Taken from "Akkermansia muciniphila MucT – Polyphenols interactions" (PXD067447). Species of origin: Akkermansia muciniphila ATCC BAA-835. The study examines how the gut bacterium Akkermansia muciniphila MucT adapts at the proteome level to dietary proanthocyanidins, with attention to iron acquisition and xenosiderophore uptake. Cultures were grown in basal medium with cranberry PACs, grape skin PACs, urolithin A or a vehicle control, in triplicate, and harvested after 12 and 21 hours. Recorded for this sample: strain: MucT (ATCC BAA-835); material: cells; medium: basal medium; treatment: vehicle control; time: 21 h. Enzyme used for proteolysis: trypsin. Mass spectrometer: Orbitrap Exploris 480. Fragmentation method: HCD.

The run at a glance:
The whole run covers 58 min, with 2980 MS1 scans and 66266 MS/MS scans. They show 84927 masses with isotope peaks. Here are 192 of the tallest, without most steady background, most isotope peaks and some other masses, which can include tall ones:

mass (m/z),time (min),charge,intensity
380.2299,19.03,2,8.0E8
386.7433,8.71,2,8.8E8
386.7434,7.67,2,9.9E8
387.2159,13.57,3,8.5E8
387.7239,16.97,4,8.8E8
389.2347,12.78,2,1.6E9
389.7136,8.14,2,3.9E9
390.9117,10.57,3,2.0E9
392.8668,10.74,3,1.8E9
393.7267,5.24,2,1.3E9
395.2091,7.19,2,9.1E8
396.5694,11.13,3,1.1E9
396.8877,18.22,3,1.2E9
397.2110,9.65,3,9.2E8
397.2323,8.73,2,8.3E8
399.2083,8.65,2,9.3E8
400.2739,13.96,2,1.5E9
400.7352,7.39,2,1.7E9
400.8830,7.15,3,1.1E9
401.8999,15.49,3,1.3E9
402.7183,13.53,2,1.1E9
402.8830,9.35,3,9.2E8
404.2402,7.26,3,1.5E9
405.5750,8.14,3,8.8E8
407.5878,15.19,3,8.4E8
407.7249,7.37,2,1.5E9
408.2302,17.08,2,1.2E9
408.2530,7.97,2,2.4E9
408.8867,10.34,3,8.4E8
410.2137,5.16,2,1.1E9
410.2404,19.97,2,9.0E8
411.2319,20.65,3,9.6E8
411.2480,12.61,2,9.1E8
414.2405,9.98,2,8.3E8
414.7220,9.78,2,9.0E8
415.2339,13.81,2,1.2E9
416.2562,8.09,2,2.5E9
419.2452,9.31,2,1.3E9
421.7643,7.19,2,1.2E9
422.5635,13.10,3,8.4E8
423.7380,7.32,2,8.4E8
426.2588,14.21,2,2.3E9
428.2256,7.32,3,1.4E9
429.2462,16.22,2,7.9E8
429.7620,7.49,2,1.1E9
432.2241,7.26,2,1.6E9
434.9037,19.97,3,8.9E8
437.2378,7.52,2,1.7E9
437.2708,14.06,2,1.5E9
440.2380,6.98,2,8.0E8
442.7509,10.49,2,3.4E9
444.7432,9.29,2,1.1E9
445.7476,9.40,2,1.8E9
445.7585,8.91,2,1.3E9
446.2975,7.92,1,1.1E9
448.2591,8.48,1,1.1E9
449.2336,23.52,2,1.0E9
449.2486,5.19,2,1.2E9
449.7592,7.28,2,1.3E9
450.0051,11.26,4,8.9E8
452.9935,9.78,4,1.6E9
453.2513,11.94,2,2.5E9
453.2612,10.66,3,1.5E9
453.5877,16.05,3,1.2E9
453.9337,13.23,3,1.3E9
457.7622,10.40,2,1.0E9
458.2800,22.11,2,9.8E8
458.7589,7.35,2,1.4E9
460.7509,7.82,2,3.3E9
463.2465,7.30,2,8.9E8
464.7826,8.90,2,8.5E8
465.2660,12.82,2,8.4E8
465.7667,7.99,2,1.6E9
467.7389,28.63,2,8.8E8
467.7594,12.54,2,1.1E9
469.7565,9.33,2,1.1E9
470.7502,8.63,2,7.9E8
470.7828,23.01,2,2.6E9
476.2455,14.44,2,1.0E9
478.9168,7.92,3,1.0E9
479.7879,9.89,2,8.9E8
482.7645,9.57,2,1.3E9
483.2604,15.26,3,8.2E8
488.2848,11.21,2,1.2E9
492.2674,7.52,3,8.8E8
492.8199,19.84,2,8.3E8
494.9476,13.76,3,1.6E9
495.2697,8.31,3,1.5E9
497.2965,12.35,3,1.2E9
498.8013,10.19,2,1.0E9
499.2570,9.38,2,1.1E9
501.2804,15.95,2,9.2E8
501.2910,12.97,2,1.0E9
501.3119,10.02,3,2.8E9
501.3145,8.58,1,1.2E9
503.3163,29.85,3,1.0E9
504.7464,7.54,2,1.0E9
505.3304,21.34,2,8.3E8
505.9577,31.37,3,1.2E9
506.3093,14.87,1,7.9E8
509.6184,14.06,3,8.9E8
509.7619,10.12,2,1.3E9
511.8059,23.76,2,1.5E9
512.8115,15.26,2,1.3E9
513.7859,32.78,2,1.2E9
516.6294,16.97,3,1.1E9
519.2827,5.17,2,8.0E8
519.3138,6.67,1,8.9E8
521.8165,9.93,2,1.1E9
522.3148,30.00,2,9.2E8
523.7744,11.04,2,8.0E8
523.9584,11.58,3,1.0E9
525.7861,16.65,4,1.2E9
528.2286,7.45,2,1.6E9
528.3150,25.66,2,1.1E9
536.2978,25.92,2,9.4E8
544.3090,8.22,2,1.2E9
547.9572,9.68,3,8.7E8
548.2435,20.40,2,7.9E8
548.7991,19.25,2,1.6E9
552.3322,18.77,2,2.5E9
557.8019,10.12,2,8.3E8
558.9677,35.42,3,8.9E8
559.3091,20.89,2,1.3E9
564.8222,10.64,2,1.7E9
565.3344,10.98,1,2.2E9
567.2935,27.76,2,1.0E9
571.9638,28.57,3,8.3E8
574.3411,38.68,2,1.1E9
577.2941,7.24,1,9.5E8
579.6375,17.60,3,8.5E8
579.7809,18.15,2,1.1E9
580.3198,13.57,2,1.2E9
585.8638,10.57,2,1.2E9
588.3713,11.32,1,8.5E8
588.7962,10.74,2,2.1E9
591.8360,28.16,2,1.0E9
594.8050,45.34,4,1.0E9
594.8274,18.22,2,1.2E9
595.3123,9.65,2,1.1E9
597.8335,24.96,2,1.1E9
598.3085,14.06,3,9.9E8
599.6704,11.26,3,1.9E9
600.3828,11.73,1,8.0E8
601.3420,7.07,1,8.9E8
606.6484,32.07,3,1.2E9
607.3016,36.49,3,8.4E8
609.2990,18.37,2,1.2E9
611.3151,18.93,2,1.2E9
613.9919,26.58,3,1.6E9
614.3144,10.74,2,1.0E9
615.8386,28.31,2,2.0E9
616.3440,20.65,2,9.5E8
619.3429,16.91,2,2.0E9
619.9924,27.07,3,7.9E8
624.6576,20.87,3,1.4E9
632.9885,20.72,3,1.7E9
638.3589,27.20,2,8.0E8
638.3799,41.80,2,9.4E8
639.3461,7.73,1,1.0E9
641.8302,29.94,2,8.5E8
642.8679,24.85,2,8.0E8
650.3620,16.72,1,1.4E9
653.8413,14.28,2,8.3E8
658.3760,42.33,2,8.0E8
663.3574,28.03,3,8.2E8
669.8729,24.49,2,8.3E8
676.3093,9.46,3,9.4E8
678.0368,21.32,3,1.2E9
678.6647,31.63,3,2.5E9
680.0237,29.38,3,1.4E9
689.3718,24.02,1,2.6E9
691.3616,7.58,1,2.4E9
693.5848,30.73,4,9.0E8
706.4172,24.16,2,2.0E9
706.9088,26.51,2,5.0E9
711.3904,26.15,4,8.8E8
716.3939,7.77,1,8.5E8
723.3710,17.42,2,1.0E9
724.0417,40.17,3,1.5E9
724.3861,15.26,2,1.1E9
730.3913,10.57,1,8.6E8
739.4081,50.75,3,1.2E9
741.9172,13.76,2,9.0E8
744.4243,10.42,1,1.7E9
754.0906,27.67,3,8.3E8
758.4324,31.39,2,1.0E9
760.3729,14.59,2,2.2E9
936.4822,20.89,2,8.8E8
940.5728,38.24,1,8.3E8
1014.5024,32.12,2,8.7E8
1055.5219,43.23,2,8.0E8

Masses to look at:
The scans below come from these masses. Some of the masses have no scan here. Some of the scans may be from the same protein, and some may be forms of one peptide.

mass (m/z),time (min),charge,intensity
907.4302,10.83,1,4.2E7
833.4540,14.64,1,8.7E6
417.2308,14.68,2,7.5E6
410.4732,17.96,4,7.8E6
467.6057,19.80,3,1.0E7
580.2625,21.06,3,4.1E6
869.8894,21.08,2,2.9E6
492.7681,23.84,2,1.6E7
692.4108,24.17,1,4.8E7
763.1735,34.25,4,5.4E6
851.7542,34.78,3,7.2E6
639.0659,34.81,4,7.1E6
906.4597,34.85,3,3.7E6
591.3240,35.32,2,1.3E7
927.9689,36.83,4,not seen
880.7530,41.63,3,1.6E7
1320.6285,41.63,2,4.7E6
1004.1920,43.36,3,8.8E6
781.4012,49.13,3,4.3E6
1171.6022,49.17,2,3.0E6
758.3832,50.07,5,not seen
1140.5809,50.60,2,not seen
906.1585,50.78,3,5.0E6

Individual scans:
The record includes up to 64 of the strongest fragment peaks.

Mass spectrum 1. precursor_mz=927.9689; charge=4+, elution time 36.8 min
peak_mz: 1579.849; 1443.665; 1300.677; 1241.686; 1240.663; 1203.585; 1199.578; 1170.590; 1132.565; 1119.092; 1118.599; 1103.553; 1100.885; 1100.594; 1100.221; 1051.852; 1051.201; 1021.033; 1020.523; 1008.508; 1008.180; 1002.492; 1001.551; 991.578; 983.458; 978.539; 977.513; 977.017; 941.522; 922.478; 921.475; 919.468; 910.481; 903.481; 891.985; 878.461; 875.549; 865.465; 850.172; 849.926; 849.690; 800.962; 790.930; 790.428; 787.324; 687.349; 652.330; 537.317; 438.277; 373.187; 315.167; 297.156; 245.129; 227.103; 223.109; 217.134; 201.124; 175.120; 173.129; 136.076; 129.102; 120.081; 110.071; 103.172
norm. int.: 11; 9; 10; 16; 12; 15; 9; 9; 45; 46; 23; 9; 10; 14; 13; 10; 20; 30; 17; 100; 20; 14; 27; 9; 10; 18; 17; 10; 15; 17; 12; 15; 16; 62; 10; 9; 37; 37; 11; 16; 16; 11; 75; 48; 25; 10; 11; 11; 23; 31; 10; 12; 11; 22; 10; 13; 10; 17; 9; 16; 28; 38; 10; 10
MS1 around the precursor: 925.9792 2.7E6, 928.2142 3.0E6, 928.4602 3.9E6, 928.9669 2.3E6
Putative peptide: LSNPFQPSERSDDPVSFPEPELSYDPLKFSKR
Est. probability: 90%
Source protein: 4-hydroxy-3-methylbut-2-en-1-yl diphosphate synthase (flavodoxin) (ispG, B2UKT9)
What each peak is: 175.120 y1; 537.317 y4; 875.549 y7; 438.277 y7++; 1240.663 y10; 1579.849 y13; 790.428 y13++; 903.481 y15++; 977.017 y16++; 1020.523 y17++; 1118.599 y19++; 1008.180 y26+++; 201.124 b2; 315.167 b3; 687.349 b6; 297.156 b3-H2O; 983.458 b9-NH3; 173.129 a2; 373.187 int. PFQ; 120.081 immonium F; 136.076 immonium Y; 790.930 y13++ M+1; 977.513 y16++ M+1; 1021.033 y17++ M+1; 1119.092 y19++ M+1

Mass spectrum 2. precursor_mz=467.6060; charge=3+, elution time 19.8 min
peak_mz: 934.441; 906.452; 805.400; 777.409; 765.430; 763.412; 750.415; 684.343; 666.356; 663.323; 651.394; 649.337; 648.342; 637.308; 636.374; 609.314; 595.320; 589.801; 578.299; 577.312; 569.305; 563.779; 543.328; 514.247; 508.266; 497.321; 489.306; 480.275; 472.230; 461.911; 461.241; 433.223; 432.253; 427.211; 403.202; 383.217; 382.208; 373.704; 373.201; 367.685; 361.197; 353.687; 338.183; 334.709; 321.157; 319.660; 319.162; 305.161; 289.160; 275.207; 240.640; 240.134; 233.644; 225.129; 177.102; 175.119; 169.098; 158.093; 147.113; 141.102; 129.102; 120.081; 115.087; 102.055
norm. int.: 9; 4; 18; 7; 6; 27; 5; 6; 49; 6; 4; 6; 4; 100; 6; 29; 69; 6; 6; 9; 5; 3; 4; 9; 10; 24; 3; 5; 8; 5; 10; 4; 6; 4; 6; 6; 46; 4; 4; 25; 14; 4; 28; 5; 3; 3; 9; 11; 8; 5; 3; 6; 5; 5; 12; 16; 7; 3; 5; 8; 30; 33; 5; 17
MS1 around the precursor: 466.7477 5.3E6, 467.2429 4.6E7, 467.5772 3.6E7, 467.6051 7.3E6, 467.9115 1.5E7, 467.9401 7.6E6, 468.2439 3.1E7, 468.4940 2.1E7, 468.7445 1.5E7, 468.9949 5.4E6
Putative peptide: IRINPGNFVDKK
Est. probability: 90%
Source protein: 4-hydroxy-3-methylbut-2-en-1-yl diphosphate synthase (flavodoxin) (ispG, B2UKT9)
What each peak is: 147.113 y1; 275.207 y2; 489.306 y4; 636.374 y5; 750.415 y6; 497.321 b4; 651.394 b6; 765.430 b7; 383.217 b7++; 129.102 y1-H2O; 120.081 immonium F
Probable co-eluting peptide: GFRFEPAEKYR (3+, m/z 467.24): 175.119 y1; 338.183 y2; 361.197 b3; 508.266 b4; 595.320 y4; 637.308 b5; 666.356 y5; 763.412 y6; 805.400 b7; 934.441 b8

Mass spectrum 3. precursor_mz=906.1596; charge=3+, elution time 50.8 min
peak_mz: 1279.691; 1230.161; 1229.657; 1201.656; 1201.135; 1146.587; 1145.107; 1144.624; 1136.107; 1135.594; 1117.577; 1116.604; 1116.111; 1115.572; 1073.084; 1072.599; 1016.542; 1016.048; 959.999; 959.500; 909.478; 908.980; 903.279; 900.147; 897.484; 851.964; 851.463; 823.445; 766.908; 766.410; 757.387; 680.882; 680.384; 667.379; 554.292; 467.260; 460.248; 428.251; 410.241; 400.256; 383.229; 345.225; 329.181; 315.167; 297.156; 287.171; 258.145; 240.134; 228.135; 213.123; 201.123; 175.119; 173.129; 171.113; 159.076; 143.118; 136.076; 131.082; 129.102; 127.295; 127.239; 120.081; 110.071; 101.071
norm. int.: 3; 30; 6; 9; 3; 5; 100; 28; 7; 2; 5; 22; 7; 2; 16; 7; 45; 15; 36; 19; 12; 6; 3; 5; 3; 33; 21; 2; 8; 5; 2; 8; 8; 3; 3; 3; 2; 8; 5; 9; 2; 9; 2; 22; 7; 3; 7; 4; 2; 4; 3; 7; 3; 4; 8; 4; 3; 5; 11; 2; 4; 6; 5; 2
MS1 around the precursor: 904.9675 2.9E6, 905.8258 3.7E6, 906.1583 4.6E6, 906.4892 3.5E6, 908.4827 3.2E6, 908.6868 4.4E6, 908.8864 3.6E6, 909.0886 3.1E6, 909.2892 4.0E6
Putative peptide: unassigned

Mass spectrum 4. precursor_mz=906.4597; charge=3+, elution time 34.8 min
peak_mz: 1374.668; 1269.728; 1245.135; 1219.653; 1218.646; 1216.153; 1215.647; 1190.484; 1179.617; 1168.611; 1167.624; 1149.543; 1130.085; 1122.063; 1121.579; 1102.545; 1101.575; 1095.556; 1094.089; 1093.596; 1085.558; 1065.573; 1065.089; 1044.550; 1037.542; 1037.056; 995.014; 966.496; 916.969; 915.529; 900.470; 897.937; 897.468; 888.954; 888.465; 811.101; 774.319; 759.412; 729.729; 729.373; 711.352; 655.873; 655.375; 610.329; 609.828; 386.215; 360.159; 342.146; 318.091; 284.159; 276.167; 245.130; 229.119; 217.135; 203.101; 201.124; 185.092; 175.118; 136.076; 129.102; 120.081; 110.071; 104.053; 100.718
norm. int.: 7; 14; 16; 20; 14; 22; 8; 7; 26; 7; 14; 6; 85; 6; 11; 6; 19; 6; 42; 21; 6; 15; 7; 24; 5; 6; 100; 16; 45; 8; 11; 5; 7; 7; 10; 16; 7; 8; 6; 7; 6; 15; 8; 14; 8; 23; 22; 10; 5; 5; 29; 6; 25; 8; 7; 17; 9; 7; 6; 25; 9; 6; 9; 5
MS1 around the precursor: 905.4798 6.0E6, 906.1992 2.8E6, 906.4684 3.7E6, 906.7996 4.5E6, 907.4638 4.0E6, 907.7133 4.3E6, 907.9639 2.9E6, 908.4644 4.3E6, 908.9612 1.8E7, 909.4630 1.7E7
Putative peptide: EVMVGNVGVGGSNPIRIQSMLTSDTR
Est. probability: 90%
Source protein: 4-hydroxy-3-methylbut-2-en-1-yl diphosphate synthase (flavodoxin) (ispG, B2UKT9)
What each peak is: 175.118 y1; 276.167 y2; 759.412 y13++; 888.465 y16++; 916.969 y17++; 966.496 y18++; 995.014 y19++; 1044.550 y20++; 1101.575 y21++; 1130.085 y22++; 1179.617 y23++; 1245.135 y24++; 229.119 b2; 360.159 b3; 1121.579 y22-NH3++; 342.146 b3-H2O; 711.352 b7-H2O; 201.124 a2; 900.470 prec-H2O+++; 245.130 int. ML; 104.053 immonium M

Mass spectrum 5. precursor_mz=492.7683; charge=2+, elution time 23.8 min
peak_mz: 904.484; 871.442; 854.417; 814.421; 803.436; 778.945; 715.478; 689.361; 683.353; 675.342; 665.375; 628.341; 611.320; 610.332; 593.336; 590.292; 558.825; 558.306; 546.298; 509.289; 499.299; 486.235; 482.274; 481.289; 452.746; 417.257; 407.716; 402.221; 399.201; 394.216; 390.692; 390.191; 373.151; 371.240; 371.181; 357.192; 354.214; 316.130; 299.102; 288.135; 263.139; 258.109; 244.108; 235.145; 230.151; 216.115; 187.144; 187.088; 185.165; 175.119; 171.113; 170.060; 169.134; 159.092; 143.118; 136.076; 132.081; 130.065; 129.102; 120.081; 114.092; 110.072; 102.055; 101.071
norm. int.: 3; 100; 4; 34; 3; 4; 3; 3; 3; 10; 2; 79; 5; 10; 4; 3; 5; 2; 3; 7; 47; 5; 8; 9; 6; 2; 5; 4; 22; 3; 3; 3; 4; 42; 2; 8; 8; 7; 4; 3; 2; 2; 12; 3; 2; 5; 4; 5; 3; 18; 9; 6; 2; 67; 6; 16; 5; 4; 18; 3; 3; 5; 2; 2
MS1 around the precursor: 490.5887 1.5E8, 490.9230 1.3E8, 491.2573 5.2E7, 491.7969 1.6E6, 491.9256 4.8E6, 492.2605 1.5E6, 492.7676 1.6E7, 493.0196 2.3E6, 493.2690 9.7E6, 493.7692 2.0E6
Putative peptide: LGWEQPVR
Est. probability: 99%
Source protein: 4-hydroxy-3-methylbut-2-en-1-yl diphosphate synthase (flavodoxin) (ispG, B2UKT9)
What each peak is: 175.119 y1; 371.240 y3; 499.299 y4; 628.341 y5; 814.421 y6; 407.716 y6++; 871.442 y7; 171.113 b2; 357.192 b3; 486.235 b4; 354.214 y3-NH3; 481.289 y4-H2O; 482.274 y4-NH3; 610.332 y5-H2O; 611.320 y5-NH3; 399.201 y6-NH3++; 854.417 y7-NH3; 143.118 a2; 216.115 int. GW-CO; 244.108 int. GW; 258.109 int. EQ; 288.135 int. WE-CO; 316.130 int. WE; 373.151 int. GWE; 101.071 immonium Q; 102.055 immonium E; 159.092 immonium W

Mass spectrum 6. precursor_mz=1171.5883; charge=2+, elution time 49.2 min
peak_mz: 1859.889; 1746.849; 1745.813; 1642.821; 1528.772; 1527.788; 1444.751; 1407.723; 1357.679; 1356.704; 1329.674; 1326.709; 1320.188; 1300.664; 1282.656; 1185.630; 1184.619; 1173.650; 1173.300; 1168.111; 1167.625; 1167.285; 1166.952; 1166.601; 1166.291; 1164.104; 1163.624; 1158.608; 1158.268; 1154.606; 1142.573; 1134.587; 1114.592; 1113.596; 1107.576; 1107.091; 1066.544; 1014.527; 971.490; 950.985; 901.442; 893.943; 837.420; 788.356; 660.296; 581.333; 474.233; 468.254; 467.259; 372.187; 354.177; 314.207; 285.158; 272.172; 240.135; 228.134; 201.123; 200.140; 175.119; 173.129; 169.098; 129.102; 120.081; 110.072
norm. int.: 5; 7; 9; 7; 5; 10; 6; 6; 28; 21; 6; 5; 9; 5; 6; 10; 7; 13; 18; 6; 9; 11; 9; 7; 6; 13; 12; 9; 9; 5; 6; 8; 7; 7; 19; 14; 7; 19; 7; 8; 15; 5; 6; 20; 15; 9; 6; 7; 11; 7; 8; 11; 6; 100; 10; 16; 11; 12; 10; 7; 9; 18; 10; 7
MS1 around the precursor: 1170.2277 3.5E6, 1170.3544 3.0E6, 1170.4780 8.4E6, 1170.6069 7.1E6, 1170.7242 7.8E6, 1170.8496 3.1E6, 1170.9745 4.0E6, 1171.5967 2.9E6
Putative peptide: NIGSLLCDGIGDAVLIQGESDPR
Est. probability: 99%
Source protein: 4-hydroxy-3-methylbut-2-en-1-yl diphosphate synthase (flavodoxin) (ispG, B2UKT9)
What each peak is: 175.119 y1; 272.172 y2; 474.233 y4; 660.296 y6; 788.356 y7; 901.442 y8; 1014.527 y9; 1113.596 y10; 1184.619 y11; 228.134 b2; 285.158 b3; 372.187 b4; 1166.601 y11-H2O; 354.177 b4-H2O; 467.259 b5-H2O; 468.254 b5-NH3; 581.333 b6-NH3; 200.140 a2; 314.207 int. SLL; 1114.592 y10 M+1; 1185.630 y11 M+1

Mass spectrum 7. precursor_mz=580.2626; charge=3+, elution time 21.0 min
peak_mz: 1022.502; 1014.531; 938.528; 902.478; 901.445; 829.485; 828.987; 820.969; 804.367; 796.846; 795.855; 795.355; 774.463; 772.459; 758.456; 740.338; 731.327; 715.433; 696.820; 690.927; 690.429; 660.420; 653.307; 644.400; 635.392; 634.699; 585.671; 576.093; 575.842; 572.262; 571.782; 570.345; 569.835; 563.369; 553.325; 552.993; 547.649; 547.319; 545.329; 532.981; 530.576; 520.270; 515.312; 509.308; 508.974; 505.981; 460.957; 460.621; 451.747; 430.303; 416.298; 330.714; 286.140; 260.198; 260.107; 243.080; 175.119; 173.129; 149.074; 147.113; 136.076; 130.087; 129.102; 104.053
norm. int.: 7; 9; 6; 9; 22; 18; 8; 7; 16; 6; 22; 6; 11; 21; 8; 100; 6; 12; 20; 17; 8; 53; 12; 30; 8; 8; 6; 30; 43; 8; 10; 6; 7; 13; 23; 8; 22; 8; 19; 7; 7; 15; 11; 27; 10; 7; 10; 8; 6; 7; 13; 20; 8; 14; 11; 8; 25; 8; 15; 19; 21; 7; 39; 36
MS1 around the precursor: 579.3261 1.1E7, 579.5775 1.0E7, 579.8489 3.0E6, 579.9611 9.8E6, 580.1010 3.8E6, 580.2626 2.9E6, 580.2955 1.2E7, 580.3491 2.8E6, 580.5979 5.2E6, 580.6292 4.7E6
Putative peptide: MQSSYCPSPYRYTR
Est. probability: 99%
Source protein: 4-hydroxy-3-methylbut-2-en-1-yl diphosphate synthase (flavodoxin) (ispG, B2UKT9)
What each peak is: 175.119 y1; 520.270 y8++; 653.307 y10++; 696.820 y11++; 740.338 y12++; 804.367 y13++; 260.107 b2; 1022.502 y8-NH3; 731.327 y12-H2O++; 795.355 y13-H2O++; 795.855 y13-NH3++; 243.080 b2-NH3; 104.053 immonium M; 136.076 immonium Y
Probable co-eluting peptide: KFEDSSTGNGAVDAVIK (3+, m/z 579.96): 147.113 y1; 260.198 y2; 430.303 y4; 545.329 y5; 644.400 y6; 715.433 y7; 772.459 y8

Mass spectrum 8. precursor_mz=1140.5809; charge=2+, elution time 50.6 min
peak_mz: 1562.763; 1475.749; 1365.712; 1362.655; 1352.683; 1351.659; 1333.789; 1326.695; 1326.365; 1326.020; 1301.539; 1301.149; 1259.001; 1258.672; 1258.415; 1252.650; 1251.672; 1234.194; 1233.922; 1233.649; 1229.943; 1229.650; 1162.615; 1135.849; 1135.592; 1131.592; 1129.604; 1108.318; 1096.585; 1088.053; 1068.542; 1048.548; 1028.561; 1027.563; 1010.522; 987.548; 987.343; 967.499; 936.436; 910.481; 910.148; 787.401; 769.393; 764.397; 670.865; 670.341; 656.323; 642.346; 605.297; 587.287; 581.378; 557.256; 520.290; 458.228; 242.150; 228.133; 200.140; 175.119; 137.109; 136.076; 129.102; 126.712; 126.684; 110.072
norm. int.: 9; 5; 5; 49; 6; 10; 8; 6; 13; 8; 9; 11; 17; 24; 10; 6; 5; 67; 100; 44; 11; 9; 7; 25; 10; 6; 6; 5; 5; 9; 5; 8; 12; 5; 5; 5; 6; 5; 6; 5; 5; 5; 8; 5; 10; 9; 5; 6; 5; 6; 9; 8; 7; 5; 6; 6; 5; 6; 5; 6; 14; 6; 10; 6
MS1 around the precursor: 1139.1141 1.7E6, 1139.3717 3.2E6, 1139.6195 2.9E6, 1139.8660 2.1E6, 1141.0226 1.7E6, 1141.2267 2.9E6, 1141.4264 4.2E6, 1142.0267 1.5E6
Putative peptide: NLETFLSLPSLEGDAFEQAAK
Est. probability: 90%
Source protein: L-fucose transporter (Amuc_1833, B2UN40)
What each peak is: 764.397 y7; 936.436 y9; 1362.655 y13; 1475.749 y14; 1562.763 y15; 228.133 b2; 458.228 b4; 605.297 b5; 129.102 y1-H2O; 587.287 b5-H2O; 787.401 b7-H2O; 1326.695 b12-H2O; 200.140 a2

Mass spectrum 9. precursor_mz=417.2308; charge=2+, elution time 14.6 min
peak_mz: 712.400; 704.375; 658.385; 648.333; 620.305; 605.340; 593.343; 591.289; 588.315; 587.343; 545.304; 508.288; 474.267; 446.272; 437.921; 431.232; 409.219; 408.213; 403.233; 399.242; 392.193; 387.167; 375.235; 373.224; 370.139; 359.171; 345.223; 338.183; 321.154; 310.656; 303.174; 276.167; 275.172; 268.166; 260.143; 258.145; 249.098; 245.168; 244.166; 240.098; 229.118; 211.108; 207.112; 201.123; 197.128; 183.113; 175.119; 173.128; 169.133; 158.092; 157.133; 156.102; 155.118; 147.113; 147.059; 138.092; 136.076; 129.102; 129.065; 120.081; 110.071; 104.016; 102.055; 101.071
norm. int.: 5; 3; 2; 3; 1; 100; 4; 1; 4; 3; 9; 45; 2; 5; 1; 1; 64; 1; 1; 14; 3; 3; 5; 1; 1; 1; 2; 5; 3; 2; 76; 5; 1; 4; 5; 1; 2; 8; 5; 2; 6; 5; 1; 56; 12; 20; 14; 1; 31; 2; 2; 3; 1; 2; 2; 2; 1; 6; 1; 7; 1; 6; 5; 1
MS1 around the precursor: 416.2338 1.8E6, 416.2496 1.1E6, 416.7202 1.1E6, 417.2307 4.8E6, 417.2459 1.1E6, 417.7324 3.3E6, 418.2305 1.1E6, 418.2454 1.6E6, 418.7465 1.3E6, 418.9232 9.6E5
Putative peptide: EVPVAYR
Est. probability: 99%
Source protein: 4-hydroxy-3-methylbut-2-en-1-yl diphosphate synthase (flavodoxin) (ispG, B2UKT9)
What each peak is: 175.119 y1; 338.183 y2; 409.219 y3; 508.288 y4; 605.340 y5; 303.174 y5++; 229.118 b2; 158.092 y1-NH3; 321.154 y2-NH3; 392.193 y3-NH3; 588.315 y5-NH3; 211.108 b2-H2O; 102.055 a1; 201.123 a2; 169.133 int. VP-CO; 197.128 int. VP; 268.166 int. PVA; 431.232 int. PVAY; 136.076 immonium Y

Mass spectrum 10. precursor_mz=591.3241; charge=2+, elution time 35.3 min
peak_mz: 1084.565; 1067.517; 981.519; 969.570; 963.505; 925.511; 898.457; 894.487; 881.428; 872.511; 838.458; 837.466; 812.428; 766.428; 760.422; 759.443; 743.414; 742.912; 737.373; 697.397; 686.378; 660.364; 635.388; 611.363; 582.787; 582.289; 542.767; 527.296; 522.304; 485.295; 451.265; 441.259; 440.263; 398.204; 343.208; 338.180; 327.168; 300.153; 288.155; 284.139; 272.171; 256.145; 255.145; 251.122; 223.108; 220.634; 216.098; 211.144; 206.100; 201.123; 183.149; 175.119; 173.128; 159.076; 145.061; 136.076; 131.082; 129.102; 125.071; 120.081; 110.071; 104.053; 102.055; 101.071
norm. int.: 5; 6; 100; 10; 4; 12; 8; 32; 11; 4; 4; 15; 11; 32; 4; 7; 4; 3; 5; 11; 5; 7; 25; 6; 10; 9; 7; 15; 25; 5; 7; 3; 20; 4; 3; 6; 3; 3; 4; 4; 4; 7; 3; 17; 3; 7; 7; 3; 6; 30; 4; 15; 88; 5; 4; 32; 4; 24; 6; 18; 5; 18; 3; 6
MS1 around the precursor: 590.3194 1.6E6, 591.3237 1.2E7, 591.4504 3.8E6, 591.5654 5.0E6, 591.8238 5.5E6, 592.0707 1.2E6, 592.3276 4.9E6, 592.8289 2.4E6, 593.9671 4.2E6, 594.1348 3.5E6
Putative peptide: SLSGAMLALYR
Est. probability: 99%
Source protein: L-fucose transporter (Amuc_1833, B2UN40)
What each peak is: 175.119 y1; 338.180 y2; 451.265 y3; 522.304 y4; 635.388 y5; 766.428 y6; 837.466 y7; 894.487 y8; 981.519 y9; 201.123 b2; 288.155 b3; 963.505 y9-H2O; 327.168 b4-H2O; 398.204 b5-H2O; 173.128 a2; 145.061 int. SG; 216.098 int. SGA; 104.053 immonium M; 136.076 immonium Y
Probable co-eluting peptide: MFEDNKLLGNFKLDGISPAPR (4+, m/z 591.31): 272.171 y2; 343.208 y3; 440.263 y4; 527.296 y5; 697.397 y7; 812.428 y8; 925.511 y9

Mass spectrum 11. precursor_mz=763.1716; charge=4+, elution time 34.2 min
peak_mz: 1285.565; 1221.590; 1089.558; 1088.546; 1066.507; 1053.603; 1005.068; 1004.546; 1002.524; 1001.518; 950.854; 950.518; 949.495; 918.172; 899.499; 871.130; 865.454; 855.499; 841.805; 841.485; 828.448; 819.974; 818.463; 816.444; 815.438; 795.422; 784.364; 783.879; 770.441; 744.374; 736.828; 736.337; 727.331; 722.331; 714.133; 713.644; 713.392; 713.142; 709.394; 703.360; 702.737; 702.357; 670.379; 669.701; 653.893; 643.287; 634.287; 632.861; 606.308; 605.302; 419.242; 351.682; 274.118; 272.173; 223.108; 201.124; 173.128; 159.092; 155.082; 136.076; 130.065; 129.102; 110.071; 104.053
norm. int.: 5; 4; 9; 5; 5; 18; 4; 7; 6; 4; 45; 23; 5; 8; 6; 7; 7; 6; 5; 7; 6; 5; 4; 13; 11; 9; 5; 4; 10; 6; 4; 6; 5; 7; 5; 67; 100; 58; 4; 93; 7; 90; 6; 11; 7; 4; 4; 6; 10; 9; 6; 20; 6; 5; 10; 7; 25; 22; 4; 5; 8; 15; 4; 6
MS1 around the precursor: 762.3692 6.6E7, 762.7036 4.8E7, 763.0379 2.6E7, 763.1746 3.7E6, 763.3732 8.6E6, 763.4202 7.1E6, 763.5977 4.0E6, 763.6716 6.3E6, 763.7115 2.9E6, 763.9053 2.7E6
Putative peptide: SLPGC(+71.04)SSLKPGELAVFKANLERLPAPAGR
Est. probability: 35%
Source protein: L-fucose transporter (Amuc_1833, B2UN40), if the peptide is right
What each peak is: 632.861 y12++; 770.441 y14++; 819.974 y15++; 855.499 y16++; 1005.068 y19++; 670.379 y19+++; 1053.603 y20++; 702.737 y20+++; 918.172 y26+++; 950.518 y27+++; 713.142 y27++++; 201.124 b2; 605.302 b12-H2O++; 173.128 a2; 713.392 y27++++ M+1; 713.644 y27++++ M+2; 950.854 y27+++ M+1

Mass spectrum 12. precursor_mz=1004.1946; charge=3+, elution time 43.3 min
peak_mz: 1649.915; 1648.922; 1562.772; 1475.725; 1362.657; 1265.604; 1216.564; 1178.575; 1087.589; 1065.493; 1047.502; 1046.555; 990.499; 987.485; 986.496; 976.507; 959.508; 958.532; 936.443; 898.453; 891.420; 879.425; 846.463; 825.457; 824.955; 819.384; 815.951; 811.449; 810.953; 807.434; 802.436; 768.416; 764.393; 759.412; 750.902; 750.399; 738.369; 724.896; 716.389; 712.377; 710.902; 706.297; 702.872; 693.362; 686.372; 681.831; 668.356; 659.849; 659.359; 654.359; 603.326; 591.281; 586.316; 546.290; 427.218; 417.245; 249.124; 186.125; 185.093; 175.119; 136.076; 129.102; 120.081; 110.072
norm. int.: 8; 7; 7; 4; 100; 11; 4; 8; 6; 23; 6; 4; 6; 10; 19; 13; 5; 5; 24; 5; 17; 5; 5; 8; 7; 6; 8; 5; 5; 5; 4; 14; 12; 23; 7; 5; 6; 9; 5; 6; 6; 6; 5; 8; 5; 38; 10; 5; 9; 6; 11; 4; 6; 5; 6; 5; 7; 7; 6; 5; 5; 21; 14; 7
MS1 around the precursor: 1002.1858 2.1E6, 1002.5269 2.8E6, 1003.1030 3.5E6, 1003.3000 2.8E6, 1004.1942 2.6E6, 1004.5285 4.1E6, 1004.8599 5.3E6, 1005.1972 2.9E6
Compared with scan 8, this peptide measures about 730.41 Da heavier. Shared peaks include that scan's y7, y9, y13, y14 and y15. Moved by the same mass: that scan's b2 to 958.532 (b9 here).
Putative peptide: AAGKFQKNLETFLSLPSLEGDAFEQAAK
Est. probability: 99%
Source protein: L-fucose transporter (Amuc_1833, B2UN40)
What each peak is: 417.245 y4; 546.290 y5; 693.362 y6; 764.393 y7; 879.425 y8; 936.443 y9; 1065.493 y10; 1178.575 y11; 1265.604 y12; 1362.657 y13; 681.831 y13++; 1475.725 y14; 738.369 y14++; 1562.772 y15; 603.326 b6; 958.532 b9; 1087.589 b10; 668.356 b12++; 724.896 b13++; 768.416 b14++; 1648.922 b15; 824.955 b15++; 129.102 y1-H2O; 586.316 b11-NH3++; 659.359 b12-H2O++; 659.849 b12-NH3++; 716.389 b13-NH3++; 759.412 b14-H2O++; 815.951 b15-H2O++; 185.093 int. PS; 186.125 int. GK; 249.124 int. TF; 427.218 int. PSLE; 120.081 immonium F; 825.457 b15++ M+1; 1649.915 b15 M+1

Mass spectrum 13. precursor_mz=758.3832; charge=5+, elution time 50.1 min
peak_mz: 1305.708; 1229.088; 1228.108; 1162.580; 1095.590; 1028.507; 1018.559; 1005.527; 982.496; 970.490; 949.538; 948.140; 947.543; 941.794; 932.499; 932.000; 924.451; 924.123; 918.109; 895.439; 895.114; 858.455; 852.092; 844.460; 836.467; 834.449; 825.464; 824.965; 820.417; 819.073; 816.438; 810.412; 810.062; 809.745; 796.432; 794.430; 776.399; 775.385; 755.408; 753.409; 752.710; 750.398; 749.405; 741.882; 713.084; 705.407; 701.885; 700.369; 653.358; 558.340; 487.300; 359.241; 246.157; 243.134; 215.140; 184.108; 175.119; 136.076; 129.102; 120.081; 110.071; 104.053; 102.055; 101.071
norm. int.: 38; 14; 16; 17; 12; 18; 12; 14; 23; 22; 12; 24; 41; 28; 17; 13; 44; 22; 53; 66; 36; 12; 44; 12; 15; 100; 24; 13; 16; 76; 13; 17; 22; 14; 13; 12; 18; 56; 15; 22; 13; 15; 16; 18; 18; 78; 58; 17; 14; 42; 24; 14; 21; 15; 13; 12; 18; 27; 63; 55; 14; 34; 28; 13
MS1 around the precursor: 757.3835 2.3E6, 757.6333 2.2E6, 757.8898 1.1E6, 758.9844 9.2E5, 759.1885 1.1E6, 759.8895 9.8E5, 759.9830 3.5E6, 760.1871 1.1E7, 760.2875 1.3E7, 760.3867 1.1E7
Putative peptide: IGSNHGSLSDRILNRFGDTPEGMVESAIEFAQIAR
Est. probability: 90%
Source protein: 4-hydroxy-3-methylbut-2-en-1-yl diphosphate synthase (flavodoxin) (ispG, B2UKT9)
What each peak is: 175.119 y1; 246.157 y2; 359.241 y3; 487.300 y4; 558.340 y5; 705.407 y6; 834.449 y7; 947.543 y8; 1018.559 y9; 982.496 y18++; 970.490 b18++; 1162.580 b22++; 775.385 b22+++; 1228.108 b23++; 819.073 b23+++; 852.092 b24+++; 895.114 b25+++; 924.123 b26+++; 1028.507 b29+++; 816.438 y7-H2O; 215.140 int. IE-CO; 243.134 int. IE; 101.071 immonium Q; 102.055 immonium E; 104.053 immonium M; 110.071 immonium H; 120.081 immonium F; 924.451 b26+++ M+1

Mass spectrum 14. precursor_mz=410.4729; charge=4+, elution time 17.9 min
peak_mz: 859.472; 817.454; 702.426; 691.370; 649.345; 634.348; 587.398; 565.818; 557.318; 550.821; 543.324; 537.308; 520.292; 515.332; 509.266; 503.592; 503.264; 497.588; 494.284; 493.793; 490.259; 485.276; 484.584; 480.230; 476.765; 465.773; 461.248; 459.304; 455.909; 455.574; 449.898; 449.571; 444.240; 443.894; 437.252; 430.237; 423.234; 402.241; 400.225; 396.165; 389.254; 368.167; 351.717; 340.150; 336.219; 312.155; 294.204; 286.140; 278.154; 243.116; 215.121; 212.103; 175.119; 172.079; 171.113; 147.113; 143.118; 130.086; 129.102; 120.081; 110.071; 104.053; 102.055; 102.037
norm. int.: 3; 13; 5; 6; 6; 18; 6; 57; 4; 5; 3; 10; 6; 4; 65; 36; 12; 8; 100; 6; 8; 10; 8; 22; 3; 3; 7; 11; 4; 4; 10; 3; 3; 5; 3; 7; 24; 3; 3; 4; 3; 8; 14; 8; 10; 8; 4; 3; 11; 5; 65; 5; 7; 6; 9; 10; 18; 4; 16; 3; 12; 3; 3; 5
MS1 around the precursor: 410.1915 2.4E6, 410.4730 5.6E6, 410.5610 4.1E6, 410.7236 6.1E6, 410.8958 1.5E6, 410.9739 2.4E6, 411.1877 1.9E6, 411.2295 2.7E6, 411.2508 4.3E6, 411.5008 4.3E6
Putative peptide: IGSNHGSLSDRILNR
Est. probability: 99%
Source protein: 4-hydroxy-3-methylbut-2-en-1-yl diphosphate synthase (flavodoxin) (ispG, B2UKT9)
What each peak is: 175.119 y1; 515.332 y4; 336.219 y5++; 437.252 y7++; 493.793 y8++; 537.308 y9++; 565.818 y10++; 634.348 y11++; 423.234 y11+++; 691.370 y12++; 461.248 y12+++; 490.259 y13+++; 509.266 y14+++; 171.113 b2; 485.276 y8-NH3++; 143.118 a2; 396.165 int. GSNH; 110.071 immonium H

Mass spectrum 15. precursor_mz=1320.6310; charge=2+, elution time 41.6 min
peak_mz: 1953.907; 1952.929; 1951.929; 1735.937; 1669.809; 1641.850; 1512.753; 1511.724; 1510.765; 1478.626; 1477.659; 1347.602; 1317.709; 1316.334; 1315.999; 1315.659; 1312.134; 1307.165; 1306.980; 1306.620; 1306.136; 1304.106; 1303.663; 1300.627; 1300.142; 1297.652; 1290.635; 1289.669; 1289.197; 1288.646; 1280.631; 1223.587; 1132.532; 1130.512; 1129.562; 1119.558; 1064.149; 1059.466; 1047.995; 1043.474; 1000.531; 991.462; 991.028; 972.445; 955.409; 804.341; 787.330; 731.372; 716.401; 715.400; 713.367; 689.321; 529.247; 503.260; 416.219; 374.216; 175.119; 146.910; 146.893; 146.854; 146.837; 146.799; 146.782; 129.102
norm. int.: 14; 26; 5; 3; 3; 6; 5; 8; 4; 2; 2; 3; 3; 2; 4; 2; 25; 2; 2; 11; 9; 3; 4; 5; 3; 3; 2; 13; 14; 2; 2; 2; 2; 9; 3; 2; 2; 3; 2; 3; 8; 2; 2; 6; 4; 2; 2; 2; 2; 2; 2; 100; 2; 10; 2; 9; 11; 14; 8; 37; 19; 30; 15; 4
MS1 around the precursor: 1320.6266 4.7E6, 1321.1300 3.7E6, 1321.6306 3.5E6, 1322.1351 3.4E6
Putative peptide: SLSGAMLALYRMSEASPADGEEQAR
Est. probability: 90%
Source protein: L-fucose transporter (Amuc_1833, B2UN40)
What each peak is: 175.119 y1; 374.216 y3; 503.260 y4; 689.321 y6; 804.341 y7; 972.445 y9; 1059.466 y10; 1130.512 y11; 416.219 b5; 731.372 b8; 1510.765 b14; 1951.929 b19; 787.330 y7-NH3; 955.409 y9-NH3; 529.247 b6-H2O; 713.367 b8-H2O; 1312.134 prec-NH3++

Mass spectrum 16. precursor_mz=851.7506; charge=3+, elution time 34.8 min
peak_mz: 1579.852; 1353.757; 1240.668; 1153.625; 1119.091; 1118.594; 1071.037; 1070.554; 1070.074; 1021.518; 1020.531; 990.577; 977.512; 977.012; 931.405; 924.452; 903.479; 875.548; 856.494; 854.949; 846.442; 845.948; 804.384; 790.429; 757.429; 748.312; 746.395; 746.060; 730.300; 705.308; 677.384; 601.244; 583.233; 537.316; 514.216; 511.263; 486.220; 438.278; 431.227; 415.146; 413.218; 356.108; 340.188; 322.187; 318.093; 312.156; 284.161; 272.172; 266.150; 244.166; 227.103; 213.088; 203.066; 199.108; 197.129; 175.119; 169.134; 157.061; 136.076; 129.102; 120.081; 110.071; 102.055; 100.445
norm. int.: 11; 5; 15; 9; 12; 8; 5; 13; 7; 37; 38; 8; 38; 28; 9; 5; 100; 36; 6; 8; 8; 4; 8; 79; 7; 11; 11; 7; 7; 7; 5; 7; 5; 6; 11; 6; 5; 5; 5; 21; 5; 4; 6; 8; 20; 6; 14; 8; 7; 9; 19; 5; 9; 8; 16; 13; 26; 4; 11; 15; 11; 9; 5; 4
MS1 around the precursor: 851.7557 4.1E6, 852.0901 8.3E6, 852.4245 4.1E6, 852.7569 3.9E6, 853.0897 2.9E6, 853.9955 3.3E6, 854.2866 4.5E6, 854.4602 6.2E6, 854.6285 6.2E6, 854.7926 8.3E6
Against scan 1, this peptide measures about 1155.62 Da lighter. Recurring here: that scan's y7++, y10, y13, y13++, y15++, y16++, y17++ and y19++.
Putative peptide: SDDPVSFPEPELSYDPLKFSKR
Est. probability: 90%
Source protein: 4-hydroxy-3-methylbut-2-en-1-yl diphosphate synthase (flavodoxin) (ispG, B2UKT9)
What each peak is: 175.119 y1; 537.316 y4; 875.548 y7; 438.278 y7++; 990.577 y8; 1240.668 y10; 1353.757 y11; 677.384 y11++; 1579.852 y13; 790.429 y13++; 854.949 y14++; 903.479 y15++; 977.012 y16++; 1020.531 y17++; 1070.074 y18++; 1118.594 y19++; 746.060 y19+++; 203.066 b2; 318.093 b3; 415.146 b4; 514.216 b5; 601.244 b6; 748.312 b7; 845.948 y14-H2O++; 846.442 y14-NH3++; 583.233 b6-H2O; 730.300 b7-H2O; 486.220 a5; 169.134 int. PV-CO; 197.129 int. PV; 199.108 int. PE-CO; 213.088 int. DP; 227.103 int. PE; 266.150 int. PVS-H2O; 284.161 int. PVS; 312.156 int. DPV; 340.188 int. PEL; 431.227 int. PVSF; 705.308 int. PELSYD; 102.055 immonium E; 120.081 immonium F; 136.076 immonium Y; 746.395 y19+++ M+1; 977.512 y16++ M+1; 1119.091 y19++ M+1

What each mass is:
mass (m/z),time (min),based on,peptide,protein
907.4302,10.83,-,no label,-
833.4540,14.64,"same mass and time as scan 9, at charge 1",EVPVAYR,ispG
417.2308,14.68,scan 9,EVPVAYR,ispG
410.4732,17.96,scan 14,IGSNHGSLSDRILNR,ispG
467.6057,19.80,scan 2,IRINPGNFVDKK,ispG
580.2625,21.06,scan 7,MQSSYCPSPYRYTR,ispG
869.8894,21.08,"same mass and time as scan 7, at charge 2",MQSSYCPSPYRYTR,ispG
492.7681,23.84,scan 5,LGWEQPVR,ispG
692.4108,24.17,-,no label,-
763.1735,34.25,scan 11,SLPGC(+71.04)SSLKPGELAVFKANLERLPAPAGR (only a guess),"L-fucose transporter (B2UN40), if the peptide is right"
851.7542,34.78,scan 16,SDDPVSFPEPELSYDPLKFSKR,ispG
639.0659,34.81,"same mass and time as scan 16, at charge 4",SDDPVSFPEPELSYDPLKFSKR,ispG
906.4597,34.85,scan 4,EVMVGNVGVGGSNPIRIQSMLTSDTR,ispG
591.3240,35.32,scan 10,SLSGAMLALYR,L-fucose transporter (B2UN40)
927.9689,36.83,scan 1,LSNPFQPSERSDDPVSFPEPELSYDPLKFSKR,ispG
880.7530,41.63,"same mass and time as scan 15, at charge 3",SLSGAMLALYRMSEASPADGEEQAR,L-fucose transporter (B2UN40)
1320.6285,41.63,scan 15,SLSGAMLALYRMSEASPADGEEQAR,L-fucose transporter (B2UN40)
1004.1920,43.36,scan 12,AAGKFQKNLETFLSLPSLEGDAFEQAAK,L-fucose transporter (B2UN40)
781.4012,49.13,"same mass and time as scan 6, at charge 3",NIGSLLCDGIGDAVLIQGESDPR,ispG
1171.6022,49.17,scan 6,NIGSLLCDGIGDAVLIQGESDPR,ispG
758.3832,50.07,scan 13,IGSNHGSLSDRILNRFGDTPEGMVESAIEFAQIAR,ispG
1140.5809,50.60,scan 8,NLETFLSLPSLEGDAFEQAAK,L-fucose transporter (B2UN40)
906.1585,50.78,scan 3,no label,-

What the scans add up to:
- Scans 1, 2, 4, 5, 6, 7, 9, 13, 14 and 16: 10 peptides of 4-hydroxy-3-methylbut-2-en-1-yl diphosphate synthase (flavodoxin) (ispG, B2UKT9). These scans cover residues 1-14, 19-44, 114-125, 164-198, 283-321, 333-340 and 445-467 of its 585 residues.
- Scans 8, 10, 12 and 15: 4 peptides of L-fucose transporter (Amuc_1833, B2UN40). These scans cover residues 477-529 of its 644 residues. Scan 11 may belong here too.